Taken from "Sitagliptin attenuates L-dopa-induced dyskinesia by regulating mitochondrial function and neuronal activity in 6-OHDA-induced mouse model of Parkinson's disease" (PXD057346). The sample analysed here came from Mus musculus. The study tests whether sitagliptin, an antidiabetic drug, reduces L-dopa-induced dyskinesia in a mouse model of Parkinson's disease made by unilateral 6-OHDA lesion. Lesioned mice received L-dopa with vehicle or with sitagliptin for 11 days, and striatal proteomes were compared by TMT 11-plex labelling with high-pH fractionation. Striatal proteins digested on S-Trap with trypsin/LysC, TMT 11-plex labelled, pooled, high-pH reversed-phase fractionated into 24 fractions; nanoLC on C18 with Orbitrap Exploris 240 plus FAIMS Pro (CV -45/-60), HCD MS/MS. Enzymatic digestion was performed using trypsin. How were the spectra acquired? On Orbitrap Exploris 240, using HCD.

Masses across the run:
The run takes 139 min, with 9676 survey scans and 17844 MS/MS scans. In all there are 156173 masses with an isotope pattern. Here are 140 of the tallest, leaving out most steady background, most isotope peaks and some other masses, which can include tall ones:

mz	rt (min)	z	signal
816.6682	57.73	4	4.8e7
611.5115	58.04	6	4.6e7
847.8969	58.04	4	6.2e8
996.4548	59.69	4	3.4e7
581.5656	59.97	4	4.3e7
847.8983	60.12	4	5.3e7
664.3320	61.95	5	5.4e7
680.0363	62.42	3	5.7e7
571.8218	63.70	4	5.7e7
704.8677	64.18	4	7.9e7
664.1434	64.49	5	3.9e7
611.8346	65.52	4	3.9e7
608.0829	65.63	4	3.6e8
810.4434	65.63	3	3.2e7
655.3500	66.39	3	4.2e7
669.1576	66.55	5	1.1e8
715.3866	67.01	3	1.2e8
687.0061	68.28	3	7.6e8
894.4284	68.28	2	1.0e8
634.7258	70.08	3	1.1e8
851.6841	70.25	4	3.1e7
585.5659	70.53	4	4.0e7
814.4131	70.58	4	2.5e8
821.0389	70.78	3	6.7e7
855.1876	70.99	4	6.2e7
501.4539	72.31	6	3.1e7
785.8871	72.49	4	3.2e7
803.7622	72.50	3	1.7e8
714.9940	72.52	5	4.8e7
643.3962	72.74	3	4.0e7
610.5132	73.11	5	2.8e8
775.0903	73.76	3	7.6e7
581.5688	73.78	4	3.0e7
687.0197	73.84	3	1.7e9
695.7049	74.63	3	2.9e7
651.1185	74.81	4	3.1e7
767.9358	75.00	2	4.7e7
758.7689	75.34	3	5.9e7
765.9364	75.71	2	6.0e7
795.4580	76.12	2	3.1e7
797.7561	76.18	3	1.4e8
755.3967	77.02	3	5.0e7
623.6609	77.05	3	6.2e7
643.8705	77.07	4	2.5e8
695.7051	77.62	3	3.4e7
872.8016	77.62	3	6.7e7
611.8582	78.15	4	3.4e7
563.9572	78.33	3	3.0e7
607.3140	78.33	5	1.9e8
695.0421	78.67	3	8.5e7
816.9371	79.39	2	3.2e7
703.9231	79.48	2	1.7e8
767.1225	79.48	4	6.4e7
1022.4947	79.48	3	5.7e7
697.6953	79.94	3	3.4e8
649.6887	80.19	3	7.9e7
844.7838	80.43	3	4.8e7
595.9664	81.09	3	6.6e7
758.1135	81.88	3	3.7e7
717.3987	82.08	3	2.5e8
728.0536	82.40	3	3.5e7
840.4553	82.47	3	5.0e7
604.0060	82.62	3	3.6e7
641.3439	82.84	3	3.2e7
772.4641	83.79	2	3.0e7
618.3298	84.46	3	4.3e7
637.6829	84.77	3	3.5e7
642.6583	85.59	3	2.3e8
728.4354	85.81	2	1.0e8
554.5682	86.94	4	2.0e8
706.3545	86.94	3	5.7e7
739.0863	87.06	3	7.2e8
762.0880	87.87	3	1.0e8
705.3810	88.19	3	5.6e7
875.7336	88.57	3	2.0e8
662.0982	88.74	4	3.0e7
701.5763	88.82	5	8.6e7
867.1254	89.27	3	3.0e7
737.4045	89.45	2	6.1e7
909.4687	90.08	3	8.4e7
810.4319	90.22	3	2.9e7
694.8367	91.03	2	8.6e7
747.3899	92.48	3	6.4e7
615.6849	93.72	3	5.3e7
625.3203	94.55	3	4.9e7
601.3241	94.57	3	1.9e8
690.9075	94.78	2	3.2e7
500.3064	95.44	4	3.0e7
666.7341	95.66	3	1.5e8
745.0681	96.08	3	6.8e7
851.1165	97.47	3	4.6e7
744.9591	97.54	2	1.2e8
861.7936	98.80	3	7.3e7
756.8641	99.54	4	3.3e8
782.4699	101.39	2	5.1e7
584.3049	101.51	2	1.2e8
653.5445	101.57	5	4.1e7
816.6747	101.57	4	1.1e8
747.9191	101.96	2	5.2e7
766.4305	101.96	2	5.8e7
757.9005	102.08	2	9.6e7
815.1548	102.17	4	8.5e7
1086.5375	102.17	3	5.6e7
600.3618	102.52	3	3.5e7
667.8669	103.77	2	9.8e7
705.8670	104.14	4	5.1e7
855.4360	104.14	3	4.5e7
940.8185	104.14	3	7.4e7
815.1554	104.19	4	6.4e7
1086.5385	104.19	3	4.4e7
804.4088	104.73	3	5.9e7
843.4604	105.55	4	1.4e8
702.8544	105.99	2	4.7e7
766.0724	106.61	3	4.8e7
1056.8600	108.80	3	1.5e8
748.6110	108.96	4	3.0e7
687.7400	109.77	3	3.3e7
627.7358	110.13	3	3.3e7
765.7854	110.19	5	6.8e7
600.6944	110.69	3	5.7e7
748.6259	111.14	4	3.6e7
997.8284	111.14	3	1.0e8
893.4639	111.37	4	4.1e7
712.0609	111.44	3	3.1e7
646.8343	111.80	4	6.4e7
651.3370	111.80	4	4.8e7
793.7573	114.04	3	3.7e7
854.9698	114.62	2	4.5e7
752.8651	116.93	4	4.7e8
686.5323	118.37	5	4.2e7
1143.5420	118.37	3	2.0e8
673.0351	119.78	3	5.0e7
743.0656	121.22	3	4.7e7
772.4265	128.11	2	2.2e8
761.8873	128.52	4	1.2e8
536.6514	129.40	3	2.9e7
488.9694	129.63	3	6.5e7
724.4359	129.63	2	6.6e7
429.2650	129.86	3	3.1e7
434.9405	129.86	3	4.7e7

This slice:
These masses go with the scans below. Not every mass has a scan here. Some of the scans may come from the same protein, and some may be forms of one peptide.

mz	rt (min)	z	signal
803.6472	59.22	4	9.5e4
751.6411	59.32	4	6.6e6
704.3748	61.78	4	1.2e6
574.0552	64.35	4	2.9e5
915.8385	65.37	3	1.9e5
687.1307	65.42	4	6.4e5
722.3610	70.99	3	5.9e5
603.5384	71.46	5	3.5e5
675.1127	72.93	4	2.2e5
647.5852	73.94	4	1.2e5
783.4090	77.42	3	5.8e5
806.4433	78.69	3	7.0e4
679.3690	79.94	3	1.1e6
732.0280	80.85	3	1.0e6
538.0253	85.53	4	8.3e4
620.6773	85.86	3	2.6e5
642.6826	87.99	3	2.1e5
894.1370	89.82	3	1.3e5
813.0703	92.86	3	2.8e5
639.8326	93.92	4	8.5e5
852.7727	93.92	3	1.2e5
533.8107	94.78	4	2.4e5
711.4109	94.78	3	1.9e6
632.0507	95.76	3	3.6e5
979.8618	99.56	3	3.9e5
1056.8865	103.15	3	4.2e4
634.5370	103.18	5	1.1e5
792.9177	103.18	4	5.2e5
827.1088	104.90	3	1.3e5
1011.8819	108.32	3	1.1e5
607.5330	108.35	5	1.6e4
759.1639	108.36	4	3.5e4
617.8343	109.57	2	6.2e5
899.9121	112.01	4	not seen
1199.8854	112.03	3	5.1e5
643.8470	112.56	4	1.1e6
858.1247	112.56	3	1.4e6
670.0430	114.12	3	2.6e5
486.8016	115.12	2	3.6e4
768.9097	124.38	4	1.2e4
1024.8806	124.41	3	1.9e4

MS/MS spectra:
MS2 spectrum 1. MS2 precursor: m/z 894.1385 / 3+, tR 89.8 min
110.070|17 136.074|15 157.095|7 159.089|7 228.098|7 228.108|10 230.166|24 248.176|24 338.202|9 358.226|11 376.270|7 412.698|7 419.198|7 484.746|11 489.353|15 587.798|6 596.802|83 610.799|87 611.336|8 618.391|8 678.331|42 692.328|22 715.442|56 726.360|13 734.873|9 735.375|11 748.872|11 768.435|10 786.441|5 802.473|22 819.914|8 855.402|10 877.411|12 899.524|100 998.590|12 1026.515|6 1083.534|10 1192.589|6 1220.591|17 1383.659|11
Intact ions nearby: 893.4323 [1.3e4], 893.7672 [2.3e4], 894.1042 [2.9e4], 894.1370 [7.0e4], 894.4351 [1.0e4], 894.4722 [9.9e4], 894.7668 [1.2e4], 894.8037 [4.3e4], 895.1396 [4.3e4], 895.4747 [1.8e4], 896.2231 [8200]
ID: [TMT6plex]-QIIEDQ[Ammonia-loss]SGHYIWVPSPEK[TMT6plex]L
Match probability: 50%
Also possible: [TMT6plex]-Q[Ammonia-loss]IIEDQSGHYIWVPSPEK[TMT6plex]L (prob. 15%)
Localization is not certain.
From: Disks large homolog 3 (Dlg3, P70175), if the peptide is right
Fragments explained for the first candidate: 110.070 immonium H, 136.074 immonium Y, 159.089 immonium W, 230.166 cleaved tag, 358.226 b1, 489.353 y2, 610.799 b9(2+), 618.391 y3, 692.328 b10(2+), 715.442 y4, 748.872 b11(2+), 768.435 int PSPEK[TMT6plex], 802.473 y5, 899.524 y6, 998.590 y7, 1026.515 b7, 1083.534 b8, 1192.589 a9, 1220.591 b9, 1383.659 b10

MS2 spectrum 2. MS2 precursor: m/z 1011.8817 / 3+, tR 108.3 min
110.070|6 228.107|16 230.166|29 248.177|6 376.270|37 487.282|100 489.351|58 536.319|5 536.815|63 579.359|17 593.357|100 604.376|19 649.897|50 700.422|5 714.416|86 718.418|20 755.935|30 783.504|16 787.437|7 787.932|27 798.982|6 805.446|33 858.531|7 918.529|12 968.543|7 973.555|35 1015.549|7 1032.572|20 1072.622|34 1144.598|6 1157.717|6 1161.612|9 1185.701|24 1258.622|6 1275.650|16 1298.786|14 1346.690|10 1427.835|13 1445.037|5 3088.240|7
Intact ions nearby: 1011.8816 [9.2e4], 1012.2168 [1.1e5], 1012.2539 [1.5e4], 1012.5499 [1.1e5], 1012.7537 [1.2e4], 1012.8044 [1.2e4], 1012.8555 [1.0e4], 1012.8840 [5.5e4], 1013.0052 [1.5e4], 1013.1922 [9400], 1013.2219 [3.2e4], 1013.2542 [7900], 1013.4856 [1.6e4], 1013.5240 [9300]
ID: [TMT6plex]-DK[TMT6plex]GVDVIIEM[Oxidation]LANENLSNDLK[TMT6plex]
Match probability: 99%
From: Quinone oxidoreductase (Cryz, P47199)
Peaks accounted for: 230.166 cleaved tag, 376.270 y1, 487.282 b5(2+), 489.351 y2, 536.815 b6(2+), 593.357 b7(2+), 604.376 y3, 649.897 b8(2+), 714.416 b9(2+), 718.418 y4, 787.437 y5-H2O, 787.932 b10(2+), 805.446 y5, 858.531 b4, 918.529 y6, 973.555 b5, 1015.549 y7-NH3, 1032.572 y7, 1072.622 b6, 1157.717 a7, 1161.612 y8, 1185.701 b7, 1258.622 y9-NH3, 1275.650 y9, 1298.786 b8, 1346.690 y10, 1427.835 b9

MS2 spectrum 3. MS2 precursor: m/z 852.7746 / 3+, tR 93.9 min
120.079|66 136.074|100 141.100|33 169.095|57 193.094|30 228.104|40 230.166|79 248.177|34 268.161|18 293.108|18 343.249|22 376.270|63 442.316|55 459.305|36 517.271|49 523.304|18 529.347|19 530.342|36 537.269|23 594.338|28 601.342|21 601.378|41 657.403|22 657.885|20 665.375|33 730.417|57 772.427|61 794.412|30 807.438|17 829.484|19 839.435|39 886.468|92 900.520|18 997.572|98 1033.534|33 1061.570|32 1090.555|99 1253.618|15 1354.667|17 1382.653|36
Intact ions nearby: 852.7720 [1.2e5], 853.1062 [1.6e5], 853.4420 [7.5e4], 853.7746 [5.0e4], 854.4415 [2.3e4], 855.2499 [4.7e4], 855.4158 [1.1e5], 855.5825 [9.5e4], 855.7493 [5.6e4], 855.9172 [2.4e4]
ID: [TMT6plex]-LVSQDNFGYELPAVEAAM[Oxidation]K[TMT6plex]
Match probability: 99%
From: Spectrin beta chain (Sptbn4, Q8VIE5)
Peaks accounted for: 120.079 immonium F, 136.074 immonium Y, 141.100 int PA-CO, 169.095 int PA, 230.166 cleaved tag, 268.161 int PAV, 293.108 int YE, 343.249 b1, 376.270 y1, 442.316 b2, 459.305 y2-CH4SO, 523.304 y2, 529.347 b3, 530.342 y3-CH4SO, 594.338 y3, 601.378 y4-CH4SO, 657.403 b4, 665.375 y4, 730.417 y5-CH4SO, 772.427 b5, 794.412 y5, 829.484 y6-CH4SO, 886.468 b6, 900.520 y7-CH4SO, 997.572 y8-CH4SO, 1033.534 b7, 1061.570 y8, 1090.555 b8, 1253.618 b9, 1354.667 a10, 1382.653 b10

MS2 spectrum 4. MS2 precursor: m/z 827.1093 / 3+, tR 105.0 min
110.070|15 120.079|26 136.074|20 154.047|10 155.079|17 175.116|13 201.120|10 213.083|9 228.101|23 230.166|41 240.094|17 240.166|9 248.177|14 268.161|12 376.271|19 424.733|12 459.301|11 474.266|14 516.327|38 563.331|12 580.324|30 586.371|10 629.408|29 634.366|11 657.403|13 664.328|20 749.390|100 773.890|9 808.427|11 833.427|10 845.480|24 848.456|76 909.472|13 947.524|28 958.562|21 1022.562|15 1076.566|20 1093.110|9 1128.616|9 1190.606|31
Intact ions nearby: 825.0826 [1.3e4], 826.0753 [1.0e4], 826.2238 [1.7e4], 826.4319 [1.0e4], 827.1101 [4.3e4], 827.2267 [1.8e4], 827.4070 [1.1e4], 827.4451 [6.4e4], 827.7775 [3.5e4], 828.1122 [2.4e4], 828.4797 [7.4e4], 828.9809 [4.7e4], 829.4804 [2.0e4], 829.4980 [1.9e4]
ID: [TMT6plex]-YGLADVVENPGIITDIGM[Oxidation]K[TMT6plex]
Match probability: 99%
From: F-box only protein 38 (Fbxo38, Q8BMI0)
Peaks accounted for: 136.074 immonium Y, 155.079 int PG, 230.166 cleaved tag, 268.161 int PGI, 376.271 y1, 516.327 y3-CH4SO, 563.331 b3, 580.324 y3, 629.408 y4-CH4SO, 634.366 b4, 749.390 b5, 808.427 y5, 845.480 y6-CH4SO, 848.456 b6, 909.472 y6, 947.524 b7, 958.562 y7-CH4SO, 1022.562 y7, 1076.566 b8, 1190.606 b9

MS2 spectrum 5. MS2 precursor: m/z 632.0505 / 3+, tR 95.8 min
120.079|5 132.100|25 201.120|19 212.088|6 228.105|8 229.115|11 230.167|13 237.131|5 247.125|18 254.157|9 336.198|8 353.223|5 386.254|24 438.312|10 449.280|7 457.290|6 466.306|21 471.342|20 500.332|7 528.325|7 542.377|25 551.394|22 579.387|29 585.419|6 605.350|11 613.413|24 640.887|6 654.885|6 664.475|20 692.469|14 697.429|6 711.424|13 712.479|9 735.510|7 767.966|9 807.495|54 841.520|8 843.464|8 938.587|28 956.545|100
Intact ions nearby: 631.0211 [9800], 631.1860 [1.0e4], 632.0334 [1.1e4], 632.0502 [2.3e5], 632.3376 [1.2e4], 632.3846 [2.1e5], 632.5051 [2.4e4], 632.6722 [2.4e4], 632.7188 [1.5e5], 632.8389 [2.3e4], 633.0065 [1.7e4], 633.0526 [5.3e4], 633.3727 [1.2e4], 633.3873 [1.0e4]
ID: IK[TMT6plex]AAVEDPRVLLLDL
Match probability: 99%
From: Dihydrolipoyllysine-residue succinyltransferase component of 2-oxoglutarate dehydrogenase complex, mitochondrial (Dlst, Q9D2G2)
Peaks accounted for: 132.100 y1, 229.115 y2-H2O, 230.167 cleaved tag, 247.125 y2, 254.157 int PR, 353.223 int PRV, 466.306 int PRVL, 471.342 b2, 500.332 int K[TMT6plex]AA, 542.377 b3, 579.387 int PRVLL, 585.419 a4, 605.350 b9(2+), 613.413 b4, 654.885 b10(2+), 692.469 int PRVLLL, 711.424 b11(2+), 712.479 b5, 767.966 b12(2+), 841.520 b6, 938.587 y8, 956.545 b7

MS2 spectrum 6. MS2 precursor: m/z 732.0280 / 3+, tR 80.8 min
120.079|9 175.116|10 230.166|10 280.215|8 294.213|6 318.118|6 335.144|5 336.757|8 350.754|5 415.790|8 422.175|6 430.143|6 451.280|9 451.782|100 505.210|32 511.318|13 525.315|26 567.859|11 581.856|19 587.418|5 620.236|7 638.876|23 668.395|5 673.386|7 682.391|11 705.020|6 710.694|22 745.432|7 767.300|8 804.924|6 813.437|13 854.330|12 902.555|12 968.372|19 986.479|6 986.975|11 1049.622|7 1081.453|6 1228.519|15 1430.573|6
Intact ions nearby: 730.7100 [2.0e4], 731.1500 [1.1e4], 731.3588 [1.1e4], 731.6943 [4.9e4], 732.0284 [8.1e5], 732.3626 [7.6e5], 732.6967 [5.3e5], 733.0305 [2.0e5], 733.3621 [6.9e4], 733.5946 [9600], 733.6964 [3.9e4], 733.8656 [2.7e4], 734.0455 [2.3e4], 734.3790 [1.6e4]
ID: [TMT6plex]-K[TMT6plex]ISDFLNSFDM[Oxidation]SC[Carbamidomethyl]R
Match probability: 99%
From: Protein BRICK1 (Brk1, Q91VR8)
Peaks accounted for: 120.079 immonium F, 175.116 y1, 230.166 cleaved tag, 294.213 b1(2+), 318.118 y2-NH3, 335.144 y2, 350.754 b2(2+), 422.175 y3, 451.782 b4(2+), 505.210 y4-CH4SO, 525.315 b5(2+), 581.856 b6(2+), 587.418 b1, 620.236 y5-CH4SO, 638.876 b7(2+), 673.386 b8-H2O(2+), 682.391 b8(2+), 710.694 parent-CH4SO(3+), 767.300 y6-CH4SO, 804.924 b10-NH3(2+), 813.437 b10(2+), 854.330 y7-CH4SO, 902.555 b4, 968.372 y8-CH4SO, 1049.622 b5, 1081.453 y9-CH4SO, 1228.519 y10-CH4SO, 1430.573 y12-CH4SO

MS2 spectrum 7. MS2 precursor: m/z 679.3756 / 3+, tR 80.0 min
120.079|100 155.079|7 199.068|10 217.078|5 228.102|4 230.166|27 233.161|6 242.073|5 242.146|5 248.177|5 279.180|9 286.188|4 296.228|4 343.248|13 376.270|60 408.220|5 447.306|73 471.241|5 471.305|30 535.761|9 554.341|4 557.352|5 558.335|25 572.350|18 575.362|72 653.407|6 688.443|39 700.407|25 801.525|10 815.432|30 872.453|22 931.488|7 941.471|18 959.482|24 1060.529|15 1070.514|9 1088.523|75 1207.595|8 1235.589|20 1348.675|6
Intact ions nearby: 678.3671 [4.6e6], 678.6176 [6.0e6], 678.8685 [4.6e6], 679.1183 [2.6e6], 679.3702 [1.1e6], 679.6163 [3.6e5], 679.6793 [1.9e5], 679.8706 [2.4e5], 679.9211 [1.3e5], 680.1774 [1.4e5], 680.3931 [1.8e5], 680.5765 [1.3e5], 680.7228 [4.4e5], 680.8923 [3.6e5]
ID: [TMT6plex]-LQTQDGSEFLLQAK[TMT6plex]
Match probability: 99%
From: Spectrin beta chain (Sptbn4, Q8VIE5)
Peaks accounted for: 120.079 immonium F, 199.068 int SE-H2O, 217.078 int SE, 230.166 cleaved tag, 242.146 int LQ, 343.248 b1, 376.270 y1, 447.306 y2, 471.305 b2, 554.341 b3-H2O, 557.352 y3-H2O, 558.335 y3-NH3, 572.350 b3, 575.362 y3, 688.443 y4, 700.407 b4, 801.525 y5, 815.432 b5, 872.453 b6, 931.488 a7, 941.471 b7-H2O, 959.482 b7, 1060.529 a8, 1070.514 b8-H2O, 1088.523 b8, 1207.595 a9, 1235.589 b9, 1348.675 b10

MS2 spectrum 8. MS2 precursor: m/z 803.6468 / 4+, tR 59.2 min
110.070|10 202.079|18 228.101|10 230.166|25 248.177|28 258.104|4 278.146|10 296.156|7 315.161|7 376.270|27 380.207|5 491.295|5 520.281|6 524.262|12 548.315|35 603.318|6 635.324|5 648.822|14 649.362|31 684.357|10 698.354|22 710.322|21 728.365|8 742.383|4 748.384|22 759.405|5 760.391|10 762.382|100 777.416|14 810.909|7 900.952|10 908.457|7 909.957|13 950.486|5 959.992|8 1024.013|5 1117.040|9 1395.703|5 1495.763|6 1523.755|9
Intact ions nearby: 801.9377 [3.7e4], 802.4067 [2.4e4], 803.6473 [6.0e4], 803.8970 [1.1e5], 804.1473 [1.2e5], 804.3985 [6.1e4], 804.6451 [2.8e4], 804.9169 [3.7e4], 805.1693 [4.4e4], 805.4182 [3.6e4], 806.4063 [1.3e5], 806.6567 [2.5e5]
ID: [TMT6plex]-QEVREPAPC[Carbamidomethyl]VQPPTVEAN[Deamidated]AMQTGDK[TMT6plex]
Match probability: 90%
From: Breast carcinoma-amplified sequence 1 homolog (Bcas1, Q80YN3)
Peaks accounted for: 230.166 cleaved tag, 258.104 int AN[Deamidated]A, 278.146 int PPT-H2O, 296.156 int PPT, 376.270 y1, 380.207 y5-H2O(2+), 491.295 y2, 520.281 b7(2+), 524.262 int PPTVE, 548.315 y3, 648.822 b9(2+), 649.362 y4, 698.354 b10(2+), 759.405 y5-H2O, 760.391 y5-NH3, 762.382 b11(2+), 777.416 y5, 810.909 b12(2+), 900.952 b14-H2O(2+), 908.457 y6, 909.957 b14(2+), 950.486 b15-H2O(2+), 1024.013 b16(2+), 1117.040 b18(2+), 1395.703 b10, 1495.763 a11, 1523.755 b11

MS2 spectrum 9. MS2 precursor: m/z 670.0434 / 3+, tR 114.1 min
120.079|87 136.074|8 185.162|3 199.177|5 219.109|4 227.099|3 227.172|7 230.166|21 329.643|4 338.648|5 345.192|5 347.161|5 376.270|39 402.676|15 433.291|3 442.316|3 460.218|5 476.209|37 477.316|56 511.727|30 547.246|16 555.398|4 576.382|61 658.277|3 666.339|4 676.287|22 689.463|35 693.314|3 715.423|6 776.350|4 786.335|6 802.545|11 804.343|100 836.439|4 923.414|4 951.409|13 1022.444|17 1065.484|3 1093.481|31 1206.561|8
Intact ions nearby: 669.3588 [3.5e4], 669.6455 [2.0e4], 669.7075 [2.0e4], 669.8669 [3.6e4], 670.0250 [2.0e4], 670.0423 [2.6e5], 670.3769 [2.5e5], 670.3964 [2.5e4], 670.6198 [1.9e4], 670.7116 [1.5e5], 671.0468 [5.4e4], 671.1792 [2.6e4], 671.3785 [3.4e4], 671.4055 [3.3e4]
ID: [TMT6plex]-N[Deamidated]DSEQFAALLLVTK[TMT6plex]
Match probability: 99%
From: Neurochondrin (Ncdn, Q9Z0E0)
Peaks accounted for: 120.079 immonium F, 199.177 int LL-CO, 219.109 int FA, 227.172 int LL, 230.166 cleaved tag, 345.192 b1, 376.270 y1, 460.218 b2, 476.209 int EQFA, 477.316 y2, 547.246 b3, 576.382 y3, 658.277 b4-H2O, 676.287 b4, 689.463 y4, 776.350 a5, 786.335 b5-H2O, 802.545 y5, 804.343 b5, 923.414 a6, 951.409 b6, 1022.444 b7, 1065.484 a8, 1093.481 b8, 1206.561 b9

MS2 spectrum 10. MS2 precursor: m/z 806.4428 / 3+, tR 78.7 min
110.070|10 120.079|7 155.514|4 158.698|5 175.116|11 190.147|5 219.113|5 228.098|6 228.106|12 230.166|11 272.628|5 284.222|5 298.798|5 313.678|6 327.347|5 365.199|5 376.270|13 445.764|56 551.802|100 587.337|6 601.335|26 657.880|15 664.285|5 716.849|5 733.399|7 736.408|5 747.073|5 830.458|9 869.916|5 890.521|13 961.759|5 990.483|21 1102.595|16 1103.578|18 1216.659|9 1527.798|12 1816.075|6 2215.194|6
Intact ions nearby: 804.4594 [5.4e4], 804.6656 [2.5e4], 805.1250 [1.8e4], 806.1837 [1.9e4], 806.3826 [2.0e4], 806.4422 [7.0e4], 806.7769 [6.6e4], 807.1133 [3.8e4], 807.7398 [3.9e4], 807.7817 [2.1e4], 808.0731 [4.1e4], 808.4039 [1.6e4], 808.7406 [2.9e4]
ID: [TMT6plex]-K[TMT6plex]TSDPDVILC[Carbamidomethyl]NSVELIR
Match probability: 90%
From: Probable RNA polymerase II nuclear localization protein SLC7A6OS (Slc7a6os, Q7TPE5)
Peaks accounted for: 175.116 y1, 230.166 cleaved tag, 445.764 b4(2+), 551.802 b6(2+), 601.335 b7(2+), 657.880 b8(2+), 830.458 y7, 890.521 b4, 990.483 y8, 1102.595 b6, 1103.578 y9, 1216.659 y10, 1527.798 y13

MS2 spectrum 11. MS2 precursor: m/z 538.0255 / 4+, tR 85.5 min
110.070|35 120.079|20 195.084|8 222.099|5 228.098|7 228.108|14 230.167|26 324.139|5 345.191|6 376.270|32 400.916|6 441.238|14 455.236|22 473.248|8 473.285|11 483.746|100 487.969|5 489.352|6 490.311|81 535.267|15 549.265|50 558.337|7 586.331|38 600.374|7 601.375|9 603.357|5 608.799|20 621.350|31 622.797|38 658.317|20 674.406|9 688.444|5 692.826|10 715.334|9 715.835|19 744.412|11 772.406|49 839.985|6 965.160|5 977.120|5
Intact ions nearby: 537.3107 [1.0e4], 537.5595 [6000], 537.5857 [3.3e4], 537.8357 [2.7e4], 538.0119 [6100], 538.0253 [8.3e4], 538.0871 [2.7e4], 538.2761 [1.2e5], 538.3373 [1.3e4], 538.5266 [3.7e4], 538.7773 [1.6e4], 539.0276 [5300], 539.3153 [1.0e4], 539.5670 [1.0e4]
ID: [TMT6plex]-DAGLWHGMFANVMNK[TMT6plex]
Match probability: 99%
From: Disco-interacting protein 2 homolog B (Dip2b, Q3UH60)
Peaks accounted for: 110.070 immonium H, 120.079 immonium F, 195.084 int HG, 230.167 cleaved tag, 324.139 int WH, 345.191 b1, 376.270 y1, 455.236 b6(2+), 473.248 b3, 473.285 y2-NH3, 483.746 b7(2+), 490.311 y2, 549.265 b8(2+), 558.337 a4, 586.331 b4, 621.350 y3, 622.797 b9(2+), 658.317 b10(2+), 715.334 b11(2+), 744.412 a5, 772.406 b5

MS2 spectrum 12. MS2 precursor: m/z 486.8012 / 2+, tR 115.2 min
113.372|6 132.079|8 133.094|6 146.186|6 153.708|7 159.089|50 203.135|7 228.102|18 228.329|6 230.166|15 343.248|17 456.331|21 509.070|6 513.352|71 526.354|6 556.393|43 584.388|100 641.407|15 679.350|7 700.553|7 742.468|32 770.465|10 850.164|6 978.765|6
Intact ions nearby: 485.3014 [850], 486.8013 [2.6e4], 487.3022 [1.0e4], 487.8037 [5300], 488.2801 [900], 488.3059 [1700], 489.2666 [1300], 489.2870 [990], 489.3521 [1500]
ID: [TMT6plex]-ILGAWLA
Match probability: 95%
From: Neurochondrin (Ncdn, Q9Z0E0)
Peaks accounted for: 159.089 immonium W, 203.135 y2, 230.166 cleaved tag, 343.248 b1, 456.331 b2, 513.352 b3, 556.393 a4, 584.388 b4, 742.468 a5, 770.465 b5

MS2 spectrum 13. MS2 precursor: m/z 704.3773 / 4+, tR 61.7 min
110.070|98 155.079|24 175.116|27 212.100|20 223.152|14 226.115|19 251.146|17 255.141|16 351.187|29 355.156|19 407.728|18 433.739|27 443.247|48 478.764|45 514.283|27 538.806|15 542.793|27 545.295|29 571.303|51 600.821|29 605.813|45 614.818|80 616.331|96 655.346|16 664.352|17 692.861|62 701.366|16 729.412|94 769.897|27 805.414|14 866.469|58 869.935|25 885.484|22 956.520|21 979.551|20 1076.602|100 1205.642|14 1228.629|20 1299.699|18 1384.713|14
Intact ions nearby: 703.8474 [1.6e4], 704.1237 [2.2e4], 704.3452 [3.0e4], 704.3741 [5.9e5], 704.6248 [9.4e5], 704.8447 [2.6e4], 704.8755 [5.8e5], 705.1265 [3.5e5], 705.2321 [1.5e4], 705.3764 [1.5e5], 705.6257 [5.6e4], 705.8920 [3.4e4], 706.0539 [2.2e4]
ID: [TMT6plex]-RGEELAAAGGSVGPGAEPLHLAGLAER
Match probability: 90%
From: Spectrin beta chain (Sptbn4, Q8VIE5)
Peaks accounted for: 110.070 immonium H, 155.079 int GP, 175.116 y1, 212.100 int GPG, 223.152 int LH-CO, 226.115 int PGA, 251.146 int LH, 351.187 b4(2+), 355.156 int PGAE, 407.728 b5(2+), 433.739 y8(2+), 443.247 b6(2+), 478.764 b7(2+), 514.283 b8(2+), 538.806 y10(2+), 542.793 b9(2+), 545.295 y5, 571.303 b10(2+), 605.813 b11-H2O(2+), 614.818 b11(2+), 616.331 y6, 655.346 b12-H2O(2+), 664.352 b12(2+), 692.861 b13(2+), 701.366 b4, 729.412 y7, 769.897 b15(2+), 805.414 b16(2+), 866.469 y8, 869.935 b17(2+), 885.484 b6, 956.520 b7, 979.551 y9, 1076.602 y10, 1205.642 y11, 1228.629 b11, 1384.713 b13

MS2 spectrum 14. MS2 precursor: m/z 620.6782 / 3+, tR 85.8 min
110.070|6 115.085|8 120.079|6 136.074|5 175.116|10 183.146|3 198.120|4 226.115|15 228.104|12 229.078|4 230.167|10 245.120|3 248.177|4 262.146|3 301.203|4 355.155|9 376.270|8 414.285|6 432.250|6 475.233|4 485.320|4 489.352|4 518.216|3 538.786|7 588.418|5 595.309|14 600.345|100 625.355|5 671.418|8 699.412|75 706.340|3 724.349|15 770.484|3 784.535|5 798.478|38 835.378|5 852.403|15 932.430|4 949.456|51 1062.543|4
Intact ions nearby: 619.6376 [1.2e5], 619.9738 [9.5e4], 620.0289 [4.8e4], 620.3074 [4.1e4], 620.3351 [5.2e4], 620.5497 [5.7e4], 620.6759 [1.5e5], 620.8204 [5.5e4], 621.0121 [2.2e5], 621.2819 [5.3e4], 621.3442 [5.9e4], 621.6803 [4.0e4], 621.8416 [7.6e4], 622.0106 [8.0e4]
ID: [TMT6plex]-ALADVVIPQEYGISR
Match probability: 99%
From: Inositol hexakisphosphate and diphosphoinositol-pentakisphosphate kinase 1 (Ppip5k1, A2ARP1)
Peaks accounted for: 136.074 immonium Y, 175.116 y1, 198.120 int PQ-CO, 226.115 int PQ, 230.167 cleaved tag, 245.120 y2-NH3, 262.146 y2, 301.203 b1, 355.155 int PQE, 414.285 b2, 432.250 y4, 475.233 y8(2+), 485.320 b3, 518.216 int PQEY, 595.309 y5, 600.345 b4, 671.418 a5, 699.412 b5, 706.340 y6-H2O, 724.349 y6, 770.484 a6, 798.478 b6, 835.378 y7-NH3, 852.403 y7, 932.430 y8-NH3, 949.456 y8, 1062.543 y9

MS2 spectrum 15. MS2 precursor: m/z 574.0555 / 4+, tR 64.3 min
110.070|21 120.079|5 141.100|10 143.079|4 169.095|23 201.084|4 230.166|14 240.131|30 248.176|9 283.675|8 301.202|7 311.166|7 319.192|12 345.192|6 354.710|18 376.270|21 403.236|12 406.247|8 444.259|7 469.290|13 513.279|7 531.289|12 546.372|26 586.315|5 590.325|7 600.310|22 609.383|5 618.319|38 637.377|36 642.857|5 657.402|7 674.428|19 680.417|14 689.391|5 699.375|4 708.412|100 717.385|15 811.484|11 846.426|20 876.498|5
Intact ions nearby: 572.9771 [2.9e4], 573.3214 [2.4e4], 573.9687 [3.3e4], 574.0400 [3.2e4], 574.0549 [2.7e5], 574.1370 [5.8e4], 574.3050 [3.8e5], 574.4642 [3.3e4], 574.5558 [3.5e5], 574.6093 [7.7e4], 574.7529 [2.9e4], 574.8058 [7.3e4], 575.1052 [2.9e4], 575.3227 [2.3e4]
ID: [TMT6plex]-DVSSVEVLM[Oxidation]NYHQGLK[TMT6plex]
Match probability: 99%
From: Spectrin beta chain (Sptbn4, Q8VIE5)
Peaks accounted for: 110.070 immonium H, 230.166 cleaved tag, 345.192 b1, 376.270 y1, 406.247 y5(2+), 444.259 b2, 513.279 b3-H2O, 531.289 b3, 546.372 y3, 590.325 a4, 600.310 b4-H2O, 618.319 b4, 657.402 y4-NH3, 674.428 y4, 689.391 a5, 699.375 b5-H2O, 717.385 b5, 811.484 y5, 846.426 b6

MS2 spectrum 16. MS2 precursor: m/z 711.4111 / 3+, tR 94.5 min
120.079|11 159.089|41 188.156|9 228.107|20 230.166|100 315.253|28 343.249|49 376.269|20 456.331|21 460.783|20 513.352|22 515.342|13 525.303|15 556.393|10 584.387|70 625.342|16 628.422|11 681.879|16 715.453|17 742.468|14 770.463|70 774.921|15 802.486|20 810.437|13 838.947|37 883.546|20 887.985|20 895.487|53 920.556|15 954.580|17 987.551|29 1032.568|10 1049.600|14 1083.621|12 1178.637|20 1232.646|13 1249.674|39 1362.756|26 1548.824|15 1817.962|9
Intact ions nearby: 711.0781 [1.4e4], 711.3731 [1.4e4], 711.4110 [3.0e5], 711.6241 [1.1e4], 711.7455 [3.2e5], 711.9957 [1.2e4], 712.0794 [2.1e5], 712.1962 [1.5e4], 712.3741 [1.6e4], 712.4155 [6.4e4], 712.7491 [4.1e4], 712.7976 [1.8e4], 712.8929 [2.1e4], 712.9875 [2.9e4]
Relative to scan 12, the neutral mass is about 1159.62 Da heavier. Shared peaks include that scan's b1, b2, b3, b4 and b5. Moved by the same mass: scan 12's y2 to 1362.756 (y10 here).
ID: [TMT6plex]-ILGAWLAEETSSLRK[TMT6plex]
Match probability: 99%
From: Neurochondrin (Ncdn, Q9Z0E0)
Peaks accounted for: 159.089 immonium W, 230.166 cleaved tag, 315.253 a1, 343.249 b1, 376.269 y1, 456.331 b2, 460.783 y6(2+), 513.352 b3, 515.342 y2-NH3, 525.303 y7(2+), 556.393 a4, 584.387 b4, 625.342 y9(2+), 628.422 y3-NH3, 681.879 y10(2+), 715.453 y4-NH3, 742.468 a5, 770.463 b5, 774.921 y11(2+), 802.486 y5-NH3, 810.437 y12(2+), 838.947 y13(2+), 883.546 b6, 895.487 y14(2+), 920.556 y6, 954.580 b7, 1032.568 y7-NH3, 1049.600 y7, 1083.621 b8, 1178.637 y8, 1232.646 y9-NH3, 1249.674 y9, 1362.756 y10, 1548.824 y11

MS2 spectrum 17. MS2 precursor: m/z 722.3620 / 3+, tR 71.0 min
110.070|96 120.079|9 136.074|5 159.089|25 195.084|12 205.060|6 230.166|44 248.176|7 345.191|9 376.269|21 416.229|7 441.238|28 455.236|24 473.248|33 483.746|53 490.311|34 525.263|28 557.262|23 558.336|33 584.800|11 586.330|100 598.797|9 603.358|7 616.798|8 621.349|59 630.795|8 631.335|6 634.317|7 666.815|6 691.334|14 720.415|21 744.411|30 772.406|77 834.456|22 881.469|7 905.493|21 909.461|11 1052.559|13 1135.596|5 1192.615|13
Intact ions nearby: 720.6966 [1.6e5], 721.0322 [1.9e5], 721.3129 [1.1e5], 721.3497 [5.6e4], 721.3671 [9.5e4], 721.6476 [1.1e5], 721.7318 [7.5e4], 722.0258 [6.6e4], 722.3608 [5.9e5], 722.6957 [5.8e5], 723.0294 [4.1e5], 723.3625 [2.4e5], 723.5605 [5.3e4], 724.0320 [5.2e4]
Relative to scan 11, this peptide measures about 15.99 Da heavier. Recurring here: that scan's b3, b4, b5, b6(2+), b7(2+), y1, y2 and y3. Shifted by that mass, divided by the ion's charge: scan 11's b8(2+) to 557.262, b9(2+) to 630.795.
ID: [TMT6plex]-DAGLWHGM[Oxidation]FANVMNK[TMT6plex]
Match probability: 99%
From: Disco-interacting protein 2 homolog B (Dip2b, Q3UH60)
Peaks accounted for: 110.070 immonium H, 120.079 immonium F, 159.089 immonium W, 195.084 int HG, 205.060 int GM[Oxidation], 230.166 cleaved tag, 345.191 b1, 376.269 y1, 416.229 b2, 455.236 b6(2+), 473.248 b3, 483.746 b7(2+), 490.311 y2, 557.262 b8(2+), 558.336 a4, 586.330 b4, 621.349 y3, 630.795 b9(2+), 720.415 y4, 744.411 a5, 772.406 b5, 834.456 y5, 881.469 a6, 905.493 y6, 909.461 b6, 1052.559 y7, 1135.596 y8-CH4SO, 1192.615 y9-CH4SO

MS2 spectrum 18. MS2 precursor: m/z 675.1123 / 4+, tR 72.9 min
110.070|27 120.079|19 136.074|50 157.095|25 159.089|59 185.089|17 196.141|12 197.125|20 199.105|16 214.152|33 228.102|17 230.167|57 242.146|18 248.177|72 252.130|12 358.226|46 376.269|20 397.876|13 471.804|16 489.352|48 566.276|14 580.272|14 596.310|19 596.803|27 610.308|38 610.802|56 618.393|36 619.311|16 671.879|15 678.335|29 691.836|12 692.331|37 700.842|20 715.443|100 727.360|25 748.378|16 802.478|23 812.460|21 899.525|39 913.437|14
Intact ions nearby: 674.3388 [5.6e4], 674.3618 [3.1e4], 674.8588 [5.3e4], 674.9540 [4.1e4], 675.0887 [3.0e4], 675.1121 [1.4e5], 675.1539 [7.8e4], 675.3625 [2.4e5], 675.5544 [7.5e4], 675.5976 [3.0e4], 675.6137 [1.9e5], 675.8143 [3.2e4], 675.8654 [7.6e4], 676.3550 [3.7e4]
ID: [TMT6plex]-QIIEDQSGHYIWVPSPEK[TMT6plex]L
Match probability: 90%
From: Disks large homolog 3 (Dlg3, P70175)
Peaks accounted for: 110.070 immonium H, 136.074 immonium Y, 157.095 int PS-CO, 159.089 immonium W, 185.089 int PS, 197.125 int VP, 230.167 cleaved tag, 358.226 b1, 489.352 y2, 610.308 b9-H2O(2+), 610.802 b9-NH3(2+), 618.393 y3, 619.311 b9(2+), 691.836 b10-H2O(2+), 692.331 b10-NH3(2+), 700.842 b10(2+), 715.443 y4, 748.378 b11-H2O(2+), 802.478 y5, 899.525 y6

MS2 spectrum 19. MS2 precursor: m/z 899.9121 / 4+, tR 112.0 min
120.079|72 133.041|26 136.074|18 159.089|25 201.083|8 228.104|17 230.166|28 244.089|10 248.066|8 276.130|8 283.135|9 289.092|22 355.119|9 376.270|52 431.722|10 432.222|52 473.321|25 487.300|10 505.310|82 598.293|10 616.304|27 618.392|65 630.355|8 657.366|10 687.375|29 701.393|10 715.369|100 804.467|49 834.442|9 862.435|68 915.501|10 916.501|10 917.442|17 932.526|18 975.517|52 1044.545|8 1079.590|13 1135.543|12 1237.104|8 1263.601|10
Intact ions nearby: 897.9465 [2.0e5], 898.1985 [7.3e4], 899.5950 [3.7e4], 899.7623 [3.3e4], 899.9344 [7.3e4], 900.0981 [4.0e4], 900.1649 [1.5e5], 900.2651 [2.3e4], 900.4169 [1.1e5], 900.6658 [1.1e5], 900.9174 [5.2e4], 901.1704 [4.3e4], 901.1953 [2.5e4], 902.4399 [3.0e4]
ID: [TMT6plex]-SDPSVFLC[Carbamidomethyl]QC[Carbamidomethyl]SC[Carbamidomethyl]YIAEDQQFQWLEK[TMT6plex]
Match probability: 99%
From: Proteasome assembly chaperone 1 (Psmg1, Q9JK23)
Peaks accounted for: 120.079 immonium F, 133.041 immonium C(cam), 136.074 immonium Y, 159.089 immonium W, 201.083 int AE, 230.166 cleaved tag, 244.089 int DQ, 248.066 int C[Carbamidomethyl]S, 276.130 int QF, 289.092 int C[Carbamidomethyl]Q, 376.270 y1, 432.222 b2, 487.300 y2-H2O, 505.310 y2, 598.293 b4-H2O, 616.304 b4, 618.392 y3, 687.375 a5, 715.369 b5, 804.467 y4, 834.442 a6, 862.435 b6, 915.501 y5-NH3, 916.501 y5-NH3 M+1, 932.526 y5, 975.517 b7, 1079.590 y6, 1135.543 b8, 1263.601 b9

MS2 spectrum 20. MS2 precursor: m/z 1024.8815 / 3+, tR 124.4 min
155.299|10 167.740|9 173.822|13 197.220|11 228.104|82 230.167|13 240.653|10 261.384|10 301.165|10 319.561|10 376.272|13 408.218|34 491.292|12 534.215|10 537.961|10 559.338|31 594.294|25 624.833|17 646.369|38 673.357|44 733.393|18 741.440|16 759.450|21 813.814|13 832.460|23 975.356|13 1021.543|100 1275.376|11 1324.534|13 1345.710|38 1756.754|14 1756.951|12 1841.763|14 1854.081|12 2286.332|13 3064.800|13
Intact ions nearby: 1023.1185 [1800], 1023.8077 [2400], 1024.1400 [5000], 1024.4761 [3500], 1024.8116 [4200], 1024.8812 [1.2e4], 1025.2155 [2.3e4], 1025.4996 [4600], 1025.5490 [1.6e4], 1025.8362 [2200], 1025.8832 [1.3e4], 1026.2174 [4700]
ID: [TMT6plex]-MVVSIFDPPVNWLPPGYVVNQDK[TMT6plex]
Match probability: 90%
From: Endoribonuclease Dicer (Dicer1, Q8R418)
Peaks accounted for: 230.167 cleaved tag, 376.272 y1, 408.218 y5-NH3(2+), 491.292 y2, 559.338 b3, 594.294 int PPVNW, 624.833 y9(2+), 646.369 b4, 673.357 y10(2+), 733.393 y4, 741.440 b5-H2O, 759.450 b5, 832.460 y5, 1021.543 b7, 1345.710 y10

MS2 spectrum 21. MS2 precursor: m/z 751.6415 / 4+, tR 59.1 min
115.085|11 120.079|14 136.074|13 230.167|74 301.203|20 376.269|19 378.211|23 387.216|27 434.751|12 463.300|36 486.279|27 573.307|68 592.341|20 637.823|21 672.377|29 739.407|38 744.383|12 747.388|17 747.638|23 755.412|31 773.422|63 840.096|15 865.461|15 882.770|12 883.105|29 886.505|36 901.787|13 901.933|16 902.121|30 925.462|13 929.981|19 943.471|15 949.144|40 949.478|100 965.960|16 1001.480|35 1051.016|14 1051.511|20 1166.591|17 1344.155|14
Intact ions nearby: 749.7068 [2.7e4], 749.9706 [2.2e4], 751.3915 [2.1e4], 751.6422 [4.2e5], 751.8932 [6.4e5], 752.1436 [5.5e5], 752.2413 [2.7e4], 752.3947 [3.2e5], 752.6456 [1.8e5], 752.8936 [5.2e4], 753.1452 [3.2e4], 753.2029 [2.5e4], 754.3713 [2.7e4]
ID: [TMT6plex]-AGQSVTIVAQYRPEEYSRFESK[TMT6plex]
Match probability: 99%
From: Disks large homolog 3 (Dlg3, P70175)
Peaks accounted for: 120.079 immonium F, 136.074 immonium Y, 230.167 cleaved tag, 301.203 b1, 376.269 y1, 463.300 y2, 486.279 b3, 573.307 y7(2+), 592.341 y3, 637.823 y8(2+), 672.377 b5, 739.407 y4, 744.383 y16(3+), 747.388 parent-NH3(4+), 747.638 parent-NH3(4+) M+1, 755.412 b6-H2O, 773.422 b6, 840.096 y19(3+), 865.461 b14(2+), 886.505 b7, 901.787 y21(3+), 901.933 y12-NH3(2+), 902.121 y21(3+) M+1, 929.981 b15(2+), 965.960 y13-NH3(2+), 1001.480 y14-NH3(2+), 1051.016 y15-NH3(2+), 1051.511 y15-NH3(2+) M+1, 1166.591 y17(2+)

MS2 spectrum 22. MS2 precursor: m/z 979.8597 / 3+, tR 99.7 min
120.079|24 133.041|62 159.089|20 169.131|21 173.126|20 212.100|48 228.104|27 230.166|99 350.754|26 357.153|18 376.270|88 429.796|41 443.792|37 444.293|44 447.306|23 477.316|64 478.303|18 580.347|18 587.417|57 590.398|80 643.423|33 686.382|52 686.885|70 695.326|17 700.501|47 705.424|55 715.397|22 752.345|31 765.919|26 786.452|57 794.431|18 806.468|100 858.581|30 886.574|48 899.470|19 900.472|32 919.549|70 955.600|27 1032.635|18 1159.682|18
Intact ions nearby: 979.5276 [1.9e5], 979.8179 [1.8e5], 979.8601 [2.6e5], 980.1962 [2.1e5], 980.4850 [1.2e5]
ID: not identified

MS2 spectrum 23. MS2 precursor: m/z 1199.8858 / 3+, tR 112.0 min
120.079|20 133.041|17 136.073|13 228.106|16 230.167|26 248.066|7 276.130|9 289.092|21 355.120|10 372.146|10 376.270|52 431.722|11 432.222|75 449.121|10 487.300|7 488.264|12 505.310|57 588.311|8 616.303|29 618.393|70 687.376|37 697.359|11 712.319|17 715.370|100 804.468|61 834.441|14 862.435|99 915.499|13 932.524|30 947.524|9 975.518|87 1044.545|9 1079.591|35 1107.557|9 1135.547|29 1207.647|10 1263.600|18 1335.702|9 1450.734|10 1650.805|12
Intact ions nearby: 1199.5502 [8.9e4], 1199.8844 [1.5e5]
ID: [TMT6plex]-SDPSVFLC[Carbamidomethyl]QC[Carbamidomethyl]SC[Carbamidomethyl]YIAEDQQFQWLEK[TMT6plex] via the M+1 peak
Match probability: 99%
From: Proteasome assembly chaperone 1 (Psmg1, Q9JK23)
Peaks accounted for: 120.079 immonium F, 133.041 immonium C(cam), 136.073 immonium Y, 230.167 cleaved tag, 248.066 int C[Carbamidomethyl]S, 276.130 int QF, 289.092 int C[Carbamidomethyl]Q, 372.146 int DQQ, 376.270 y1, 432.222 b2, 449.121 int C[Carbamidomethyl]QC[Carbamidomethyl], 487.300 y2-H2O, 505.310 y2, 588.311 a4, 616.303 b4, 618.393 y3, 687.376 a5, 697.359 b5-H2O, 715.370 b5, 804.468 y4, 834.441 a6, 862.435 b6, 915.499 y5-NH3, 932.524 y5, 947.524 a7, 975.518 b7, 1079.591 y6, 1107.557 a8, 1135.547 b8, 1207.647 y7, 1263.600 b9, 1335.702 y8, 1450.734 y9, 1650.805 y11

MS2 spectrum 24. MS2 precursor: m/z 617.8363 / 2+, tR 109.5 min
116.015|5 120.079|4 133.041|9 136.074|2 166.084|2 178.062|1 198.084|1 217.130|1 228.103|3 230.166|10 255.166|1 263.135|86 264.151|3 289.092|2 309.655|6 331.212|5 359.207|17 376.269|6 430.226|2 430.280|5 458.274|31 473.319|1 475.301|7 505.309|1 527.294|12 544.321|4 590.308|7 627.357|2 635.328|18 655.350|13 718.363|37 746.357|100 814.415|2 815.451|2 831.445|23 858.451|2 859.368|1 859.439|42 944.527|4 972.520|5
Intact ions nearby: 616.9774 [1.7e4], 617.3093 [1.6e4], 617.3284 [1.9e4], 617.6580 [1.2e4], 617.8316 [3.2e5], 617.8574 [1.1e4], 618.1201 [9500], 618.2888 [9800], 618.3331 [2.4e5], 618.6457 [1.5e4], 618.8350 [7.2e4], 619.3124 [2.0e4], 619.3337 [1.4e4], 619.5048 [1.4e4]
ID: [TMT6plex]-EVC[Carbamidomethyl]QLLPF
Match probability: 90%
From: Neurochondrin (Ncdn, Q9Z0E0)
Peaks accounted for: 120.079 immonium F, 133.041 immonium C(cam), 166.084 y1, 230.166 cleaved tag, 263.135 y2, 289.092 int C[Carbamidomethyl]Q, 331.212 a1, 359.207 b1, 430.280 a2, 458.274 b2, 590.308 a3, 718.363 a4, 746.357 b4, 831.445 a5, 859.439 b5, 944.527 a6, 972.520 b6

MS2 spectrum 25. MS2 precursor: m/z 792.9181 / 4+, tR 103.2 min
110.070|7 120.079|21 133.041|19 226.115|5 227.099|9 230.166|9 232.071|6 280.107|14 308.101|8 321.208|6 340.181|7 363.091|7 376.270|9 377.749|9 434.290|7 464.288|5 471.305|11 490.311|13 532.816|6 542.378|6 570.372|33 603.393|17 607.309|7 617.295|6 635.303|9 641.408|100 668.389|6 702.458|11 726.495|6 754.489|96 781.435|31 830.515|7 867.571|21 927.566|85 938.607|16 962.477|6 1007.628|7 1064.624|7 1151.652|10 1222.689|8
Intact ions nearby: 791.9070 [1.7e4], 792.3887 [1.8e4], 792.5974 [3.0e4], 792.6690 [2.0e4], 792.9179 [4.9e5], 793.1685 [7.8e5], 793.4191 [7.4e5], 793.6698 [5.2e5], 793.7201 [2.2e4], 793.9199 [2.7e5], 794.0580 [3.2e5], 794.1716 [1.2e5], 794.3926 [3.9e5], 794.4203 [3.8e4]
ID: [TMT6plex]-ALGVALLAC[Carbamidomethyl]FC[Carbamidomethyl]SDPELASHPQVLNK[TMT6plex]
Match probability: 99%
From: Neurochondrin (Ncdn, Q9Z0E0)
Peaks accounted for: 110.070 immonium H, 120.079 immonium F, 133.041 immonium C(cam), 226.115 int PQ, 227.099 int PE, 230.166 cleaved tag, 232.071 int AC[Carbamidomethyl], 280.107 int C[Carbamidomethyl]F-CO, 308.101 int C[Carbamidomethyl]F, 340.181 int PEL, 363.091 int C[Carbamidomethyl]SD, 376.270 y1, 464.288 y6(2+), 471.305 b3, 490.311 y2, 532.816 y7(2+), 542.378 a4, 570.372 b4, 603.393 y3, 635.303 int PELASH, 641.408 b5, 668.389 y10(2+), 702.458 y4, 726.495 a6, 754.489 b6, 781.435 y12(2+), 830.515 y5, 867.571 b7, 927.566 y6, 938.607 b8, 962.477 y15(2+), 1064.624 y7, 1151.652 y8, 1222.689 y9

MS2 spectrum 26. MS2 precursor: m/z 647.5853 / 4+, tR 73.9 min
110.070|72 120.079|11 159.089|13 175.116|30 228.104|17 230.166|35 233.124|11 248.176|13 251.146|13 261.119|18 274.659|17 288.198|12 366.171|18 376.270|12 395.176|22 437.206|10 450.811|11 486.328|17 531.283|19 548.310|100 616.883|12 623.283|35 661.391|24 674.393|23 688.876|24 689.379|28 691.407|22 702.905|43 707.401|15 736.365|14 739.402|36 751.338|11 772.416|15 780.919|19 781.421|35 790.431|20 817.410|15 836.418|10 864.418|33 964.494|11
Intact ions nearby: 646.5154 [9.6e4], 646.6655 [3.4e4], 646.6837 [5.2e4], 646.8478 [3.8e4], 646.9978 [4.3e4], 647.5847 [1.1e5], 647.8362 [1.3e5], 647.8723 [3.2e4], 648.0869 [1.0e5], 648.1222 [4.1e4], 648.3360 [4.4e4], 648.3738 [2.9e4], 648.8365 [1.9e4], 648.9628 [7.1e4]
ID: WAHLDIAGVM[Oxidation]TNK[TMT6plex]DEIPYLR
Match probability: 90%
From: Cytosol aminopeptidase (Lap3, Q9CPY7)
Peaks accounted for: 110.070 immonium H, 159.089 immonium W, 175.116 y1, 230.166 cleaved tag, 233.124 int PY-CO, 251.146 int HL, 261.119 int PY, 274.659 y4(2+), 288.198 y2, 366.171 int HLD, 395.176 b3, 437.206 int AHLD, 531.283 y4-NH3, 548.310 y4, 623.283 b5, 661.391 y5, 688.876 y9(2+), 689.379 y9(2+) M+1, 736.365 b6, 739.402 y10(2+), 772.416 y6-H2O, 790.431 y6, 864.418 b8

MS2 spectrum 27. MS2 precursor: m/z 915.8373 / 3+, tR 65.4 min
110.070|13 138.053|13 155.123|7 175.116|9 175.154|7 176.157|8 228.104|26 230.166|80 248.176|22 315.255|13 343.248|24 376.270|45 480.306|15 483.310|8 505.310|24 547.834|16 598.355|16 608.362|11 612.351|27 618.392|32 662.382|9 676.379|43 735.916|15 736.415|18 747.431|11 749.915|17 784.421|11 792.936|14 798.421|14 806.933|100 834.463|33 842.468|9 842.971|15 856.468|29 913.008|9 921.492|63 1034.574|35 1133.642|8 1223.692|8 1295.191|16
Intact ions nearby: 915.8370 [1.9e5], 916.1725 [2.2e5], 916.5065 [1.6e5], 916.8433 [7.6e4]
ID: [TMT6plex]-LHQK[TMT6plex]EEQFNVLSSELEK[TMT6plex]
Match probability: 99%
From: CAP-Gly domain-containing linker protein 1 (Clip1, Q922J3)
Peaks accounted for: 110.070 immonium H, 230.166 cleaved tag, 315.255 a1, 343.248 b1, 376.270 y1, 480.306 b2, 483.310 b4(2+), 505.310 y2, 547.834 b5(2+), 608.362 b3, 612.351 b6(2+), 618.392 y3, 676.379 b7(2+), 747.431 y4, 749.915 b8(2+), 798.421 b9-NH3(2+), 806.933 b9(2+), 834.463 y5, 856.468 b10(2+), 913.008 b11(2+), 921.492 y6, 1034.574 y7, 1133.642 y8, 1223.692 b6

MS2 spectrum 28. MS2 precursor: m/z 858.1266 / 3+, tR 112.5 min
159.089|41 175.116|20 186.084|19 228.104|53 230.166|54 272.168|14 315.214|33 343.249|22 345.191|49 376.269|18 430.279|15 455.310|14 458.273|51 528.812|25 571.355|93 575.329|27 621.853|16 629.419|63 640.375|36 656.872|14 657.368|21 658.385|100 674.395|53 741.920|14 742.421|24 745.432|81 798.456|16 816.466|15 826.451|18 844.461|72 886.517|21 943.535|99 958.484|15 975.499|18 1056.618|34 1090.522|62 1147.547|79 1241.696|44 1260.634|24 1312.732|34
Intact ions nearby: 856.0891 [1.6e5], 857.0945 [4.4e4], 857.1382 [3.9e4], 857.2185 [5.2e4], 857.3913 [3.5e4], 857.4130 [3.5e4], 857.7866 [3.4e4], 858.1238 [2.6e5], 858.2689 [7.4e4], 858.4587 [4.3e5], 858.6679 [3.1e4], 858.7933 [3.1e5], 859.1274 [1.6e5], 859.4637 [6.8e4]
ID: [TMT6plex]-DLLSWMDGIAGQIGAADK[TMT6plex]PR
Match probability: 99%
From: Spectrin beta chain (Sptbn4, Q8VIE5)
Peaks accounted for: 159.089 immonium W, 175.116 y1, 186.084 int GQ, 230.166 cleaved tag, 272.168 y2, 315.214 y3(2+), 345.191 b1, 430.279 a2, 455.310 int K[TMT6plex]P, 458.273 b2, 528.812 y8(2+), 571.355 b3, 629.419 y3, 640.375 b4-H2O, 656.872 y11(2+), 657.368 y11(2+) M+1, 658.385 b4, 741.920 y13(2+), 742.421 y13(2+) M+1, 798.456 y5-NH3, 816.466 a5, 826.451 b5-H2O, 844.461 b5, 886.517 y6, 943.535 y7, 975.499 b6, 1056.618 y8, 1090.522 b7, 1147.547 b8, 1241.696 y10, 1260.634 b9, 1312.732 y11

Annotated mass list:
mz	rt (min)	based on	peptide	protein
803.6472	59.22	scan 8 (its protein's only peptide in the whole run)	[TMT6plex]-QEVREPAPC[Carbamidomethyl]VQPPTVEAN[Deamidated]AMQTGDK[TMT6plex]	Bcas1 (rests on one peptide)
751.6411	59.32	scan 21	[TMT6plex]-AGQSVTIVAQYRPEEYSRFESK[TMT6plex]	Dlg3
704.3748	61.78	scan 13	[TMT6plex]-RGEELAAAGGSVGPGAEPLHLAGLAER	Sptbn4
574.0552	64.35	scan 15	[TMT6plex]-DVSSVEVLM[Oxidation]NYHQGLK[TMT6plex]	Sptbn4
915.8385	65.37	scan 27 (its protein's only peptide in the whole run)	[TMT6plex]-LHQK[TMT6plex]EEQFNVLSSELEK[TMT6plex]	Clip1 (rests on one peptide)
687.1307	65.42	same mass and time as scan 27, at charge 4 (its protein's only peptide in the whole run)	[TMT6plex]-LHQK[TMT6plex]EEQFNVLSSELEK[TMT6plex]	Clip1 (rests on one peptide)
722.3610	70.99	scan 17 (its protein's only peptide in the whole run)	[TMT6plex]-DAGLWHGM[Oxidation]FANVMNK[TMT6plex]	Dip2b (rests on one peptide)
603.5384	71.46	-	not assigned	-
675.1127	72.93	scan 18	[TMT6plex]-QIIEDQSGHYIWVPSPEK[TMT6plex]L	Dlg3
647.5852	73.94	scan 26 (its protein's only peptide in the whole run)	WAHLDIAGVM[Oxidation]TNK[TMT6plex]DEIPYLR	Lap3 (rests on one peptide)
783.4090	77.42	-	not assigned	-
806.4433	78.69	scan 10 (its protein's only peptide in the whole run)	[TMT6plex]-K[TMT6plex]TSDPDVILC[Carbamidomethyl]NSVELIR	Slc7a6os (rests on one peptide)
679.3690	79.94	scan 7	[TMT6plex]-LQTQDGSEFLLQAK[TMT6plex]	Sptbn4
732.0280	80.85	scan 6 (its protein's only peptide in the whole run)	[TMT6plex]-K[TMT6plex]ISDFLNSFDM[Oxidation]SC[Carbamidomethyl]R	Brk1 (rests on one peptide)
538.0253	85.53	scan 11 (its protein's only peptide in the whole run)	[TMT6plex]-DAGLWHGMFANVMNK[TMT6plex]	Dip2b (rests on one peptide)
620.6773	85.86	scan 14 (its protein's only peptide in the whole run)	[TMT6plex]-ALADVVIPQEYGISR	Ppip5k1 (rests on one peptide)
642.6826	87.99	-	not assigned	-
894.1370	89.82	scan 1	[TMT6plex]-QIIEDQ[Ammonia-loss]SGHYIWVPSPEK[TMT6plex]L (uncertain)	Dlg3, if the peptide is right
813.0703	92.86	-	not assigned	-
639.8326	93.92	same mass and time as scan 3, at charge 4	[TMT6plex]-LVSQDNFGYELPAVEAAM[Oxidation]K[TMT6plex]	Sptbn4
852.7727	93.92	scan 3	[TMT6plex]-LVSQDNFGYELPAVEAAM[Oxidation]K[TMT6plex]	Sptbn4
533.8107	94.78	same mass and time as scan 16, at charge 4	[TMT6plex]-ILGAWLAEETSSLRK[TMT6plex]	Ncdn
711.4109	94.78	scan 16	[TMT6plex]-ILGAWLAEETSSLRK[TMT6plex]	Ncdn
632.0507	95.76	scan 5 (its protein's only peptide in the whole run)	IK[TMT6plex]AAVEDPRVLLLDL	Dlst (rests on one peptide)
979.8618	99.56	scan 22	not assigned	-
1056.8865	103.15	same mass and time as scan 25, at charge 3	[TMT6plex]-ALGVALLAC[Carbamidomethyl]FC[Carbamidomethyl]SDPELASHPQVLNK[TMT6plex]	Ncdn
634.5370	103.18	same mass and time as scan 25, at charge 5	[TMT6plex]-ALGVALLAC[Carbamidomethyl]FC[Carbamidomethyl]SDPELASHPQVLNK[TMT6plex]	Ncdn
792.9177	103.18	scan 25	[TMT6plex]-ALGVALLAC[Carbamidomethyl]FC[Carbamidomethyl]SDPELASHPQVLNK[TMT6plex]	Ncdn
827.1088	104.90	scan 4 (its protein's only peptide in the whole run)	[TMT6plex]-YGLADVVENPGIITDIGM[Oxidation]K[TMT6plex]	Fbxo38 (rests on one peptide)
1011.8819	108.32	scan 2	[TMT6plex]-DK[TMT6plex]GVDVIIEM[Oxidation]LANENLSNDLK[TMT6plex]	Cryz
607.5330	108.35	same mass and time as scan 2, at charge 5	[TMT6plex]-DK[TMT6plex]GVDVIIEM[Oxidation]LANENLSNDLK[TMT6plex]	Cryz
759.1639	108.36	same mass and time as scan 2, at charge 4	[TMT6plex]-DK[TMT6plex]GVDVIIEM[Oxidation]LANENLSNDLK[TMT6plex]	Cryz
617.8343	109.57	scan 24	[TMT6plex]-EVC[Carbamidomethyl]QLLPF	Ncdn
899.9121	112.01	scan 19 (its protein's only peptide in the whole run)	[TMT6plex]-SDPSVFLC[Carbamidomethyl]QC[Carbamidomethyl]SC[Carbamidomethyl]YIAEDQQFQWLEK[TMT6plex]	Psmg1 (rests on one peptide)
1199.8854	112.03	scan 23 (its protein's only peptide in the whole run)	[TMT6plex]-SDPSVFLC[Carbamidomethyl]QC[Carbamidomethyl]SC[Carbamidomethyl]YIAEDQQFQWLEK[TMT6plex] via the M+1 peak	Psmg1 (rests on one peptide)
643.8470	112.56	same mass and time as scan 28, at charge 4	[TMT6plex]-DLLSWMDGIAGQIGAADK[TMT6plex]PR	Sptbn4
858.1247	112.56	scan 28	[TMT6plex]-DLLSWMDGIAGQIGAADK[TMT6plex]PR	Sptbn4
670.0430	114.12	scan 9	[TMT6plex]-N[Deamidated]DSEQFAALLLVTK[TMT6plex]	Ncdn
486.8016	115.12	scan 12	[TMT6plex]-ILGAWLA	Ncdn
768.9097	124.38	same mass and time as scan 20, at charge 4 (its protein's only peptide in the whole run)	[TMT6plex]-MVVSIFDPPVNWLPPGYVVNQDK[TMT6plex]	Dicer1 (rests on one peptide)
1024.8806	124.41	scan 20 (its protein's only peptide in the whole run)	[TMT6plex]-MVVSIFDPPVNWLPPGYVVNQDK[TMT6plex]	Dicer1 (rests on one peptide)

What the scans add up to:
- Scans 3, 7, 13, 15 and 28: 5 peptides of Spectrin beta chain (Sptbn4, Q8VIE5). These scans cover residues 452-470, 717-743, 1949-1984 and 2494-2507 of its 2561 residues.
- Scans 9, 12, 16, 24 and 25: 5 peptides of Neurochondrin (Ncdn, Q9Z0E0). These scans cover residues 48-61, 105-129 and 398-420 of its 729 residues.
- Scans 18 and 21: 2 peptides of Disks large homolog 3 (Dlg3, P70175). These scans cover residues 473-494 and 831-849 of its 849 residues. Scan 1 may belong here too.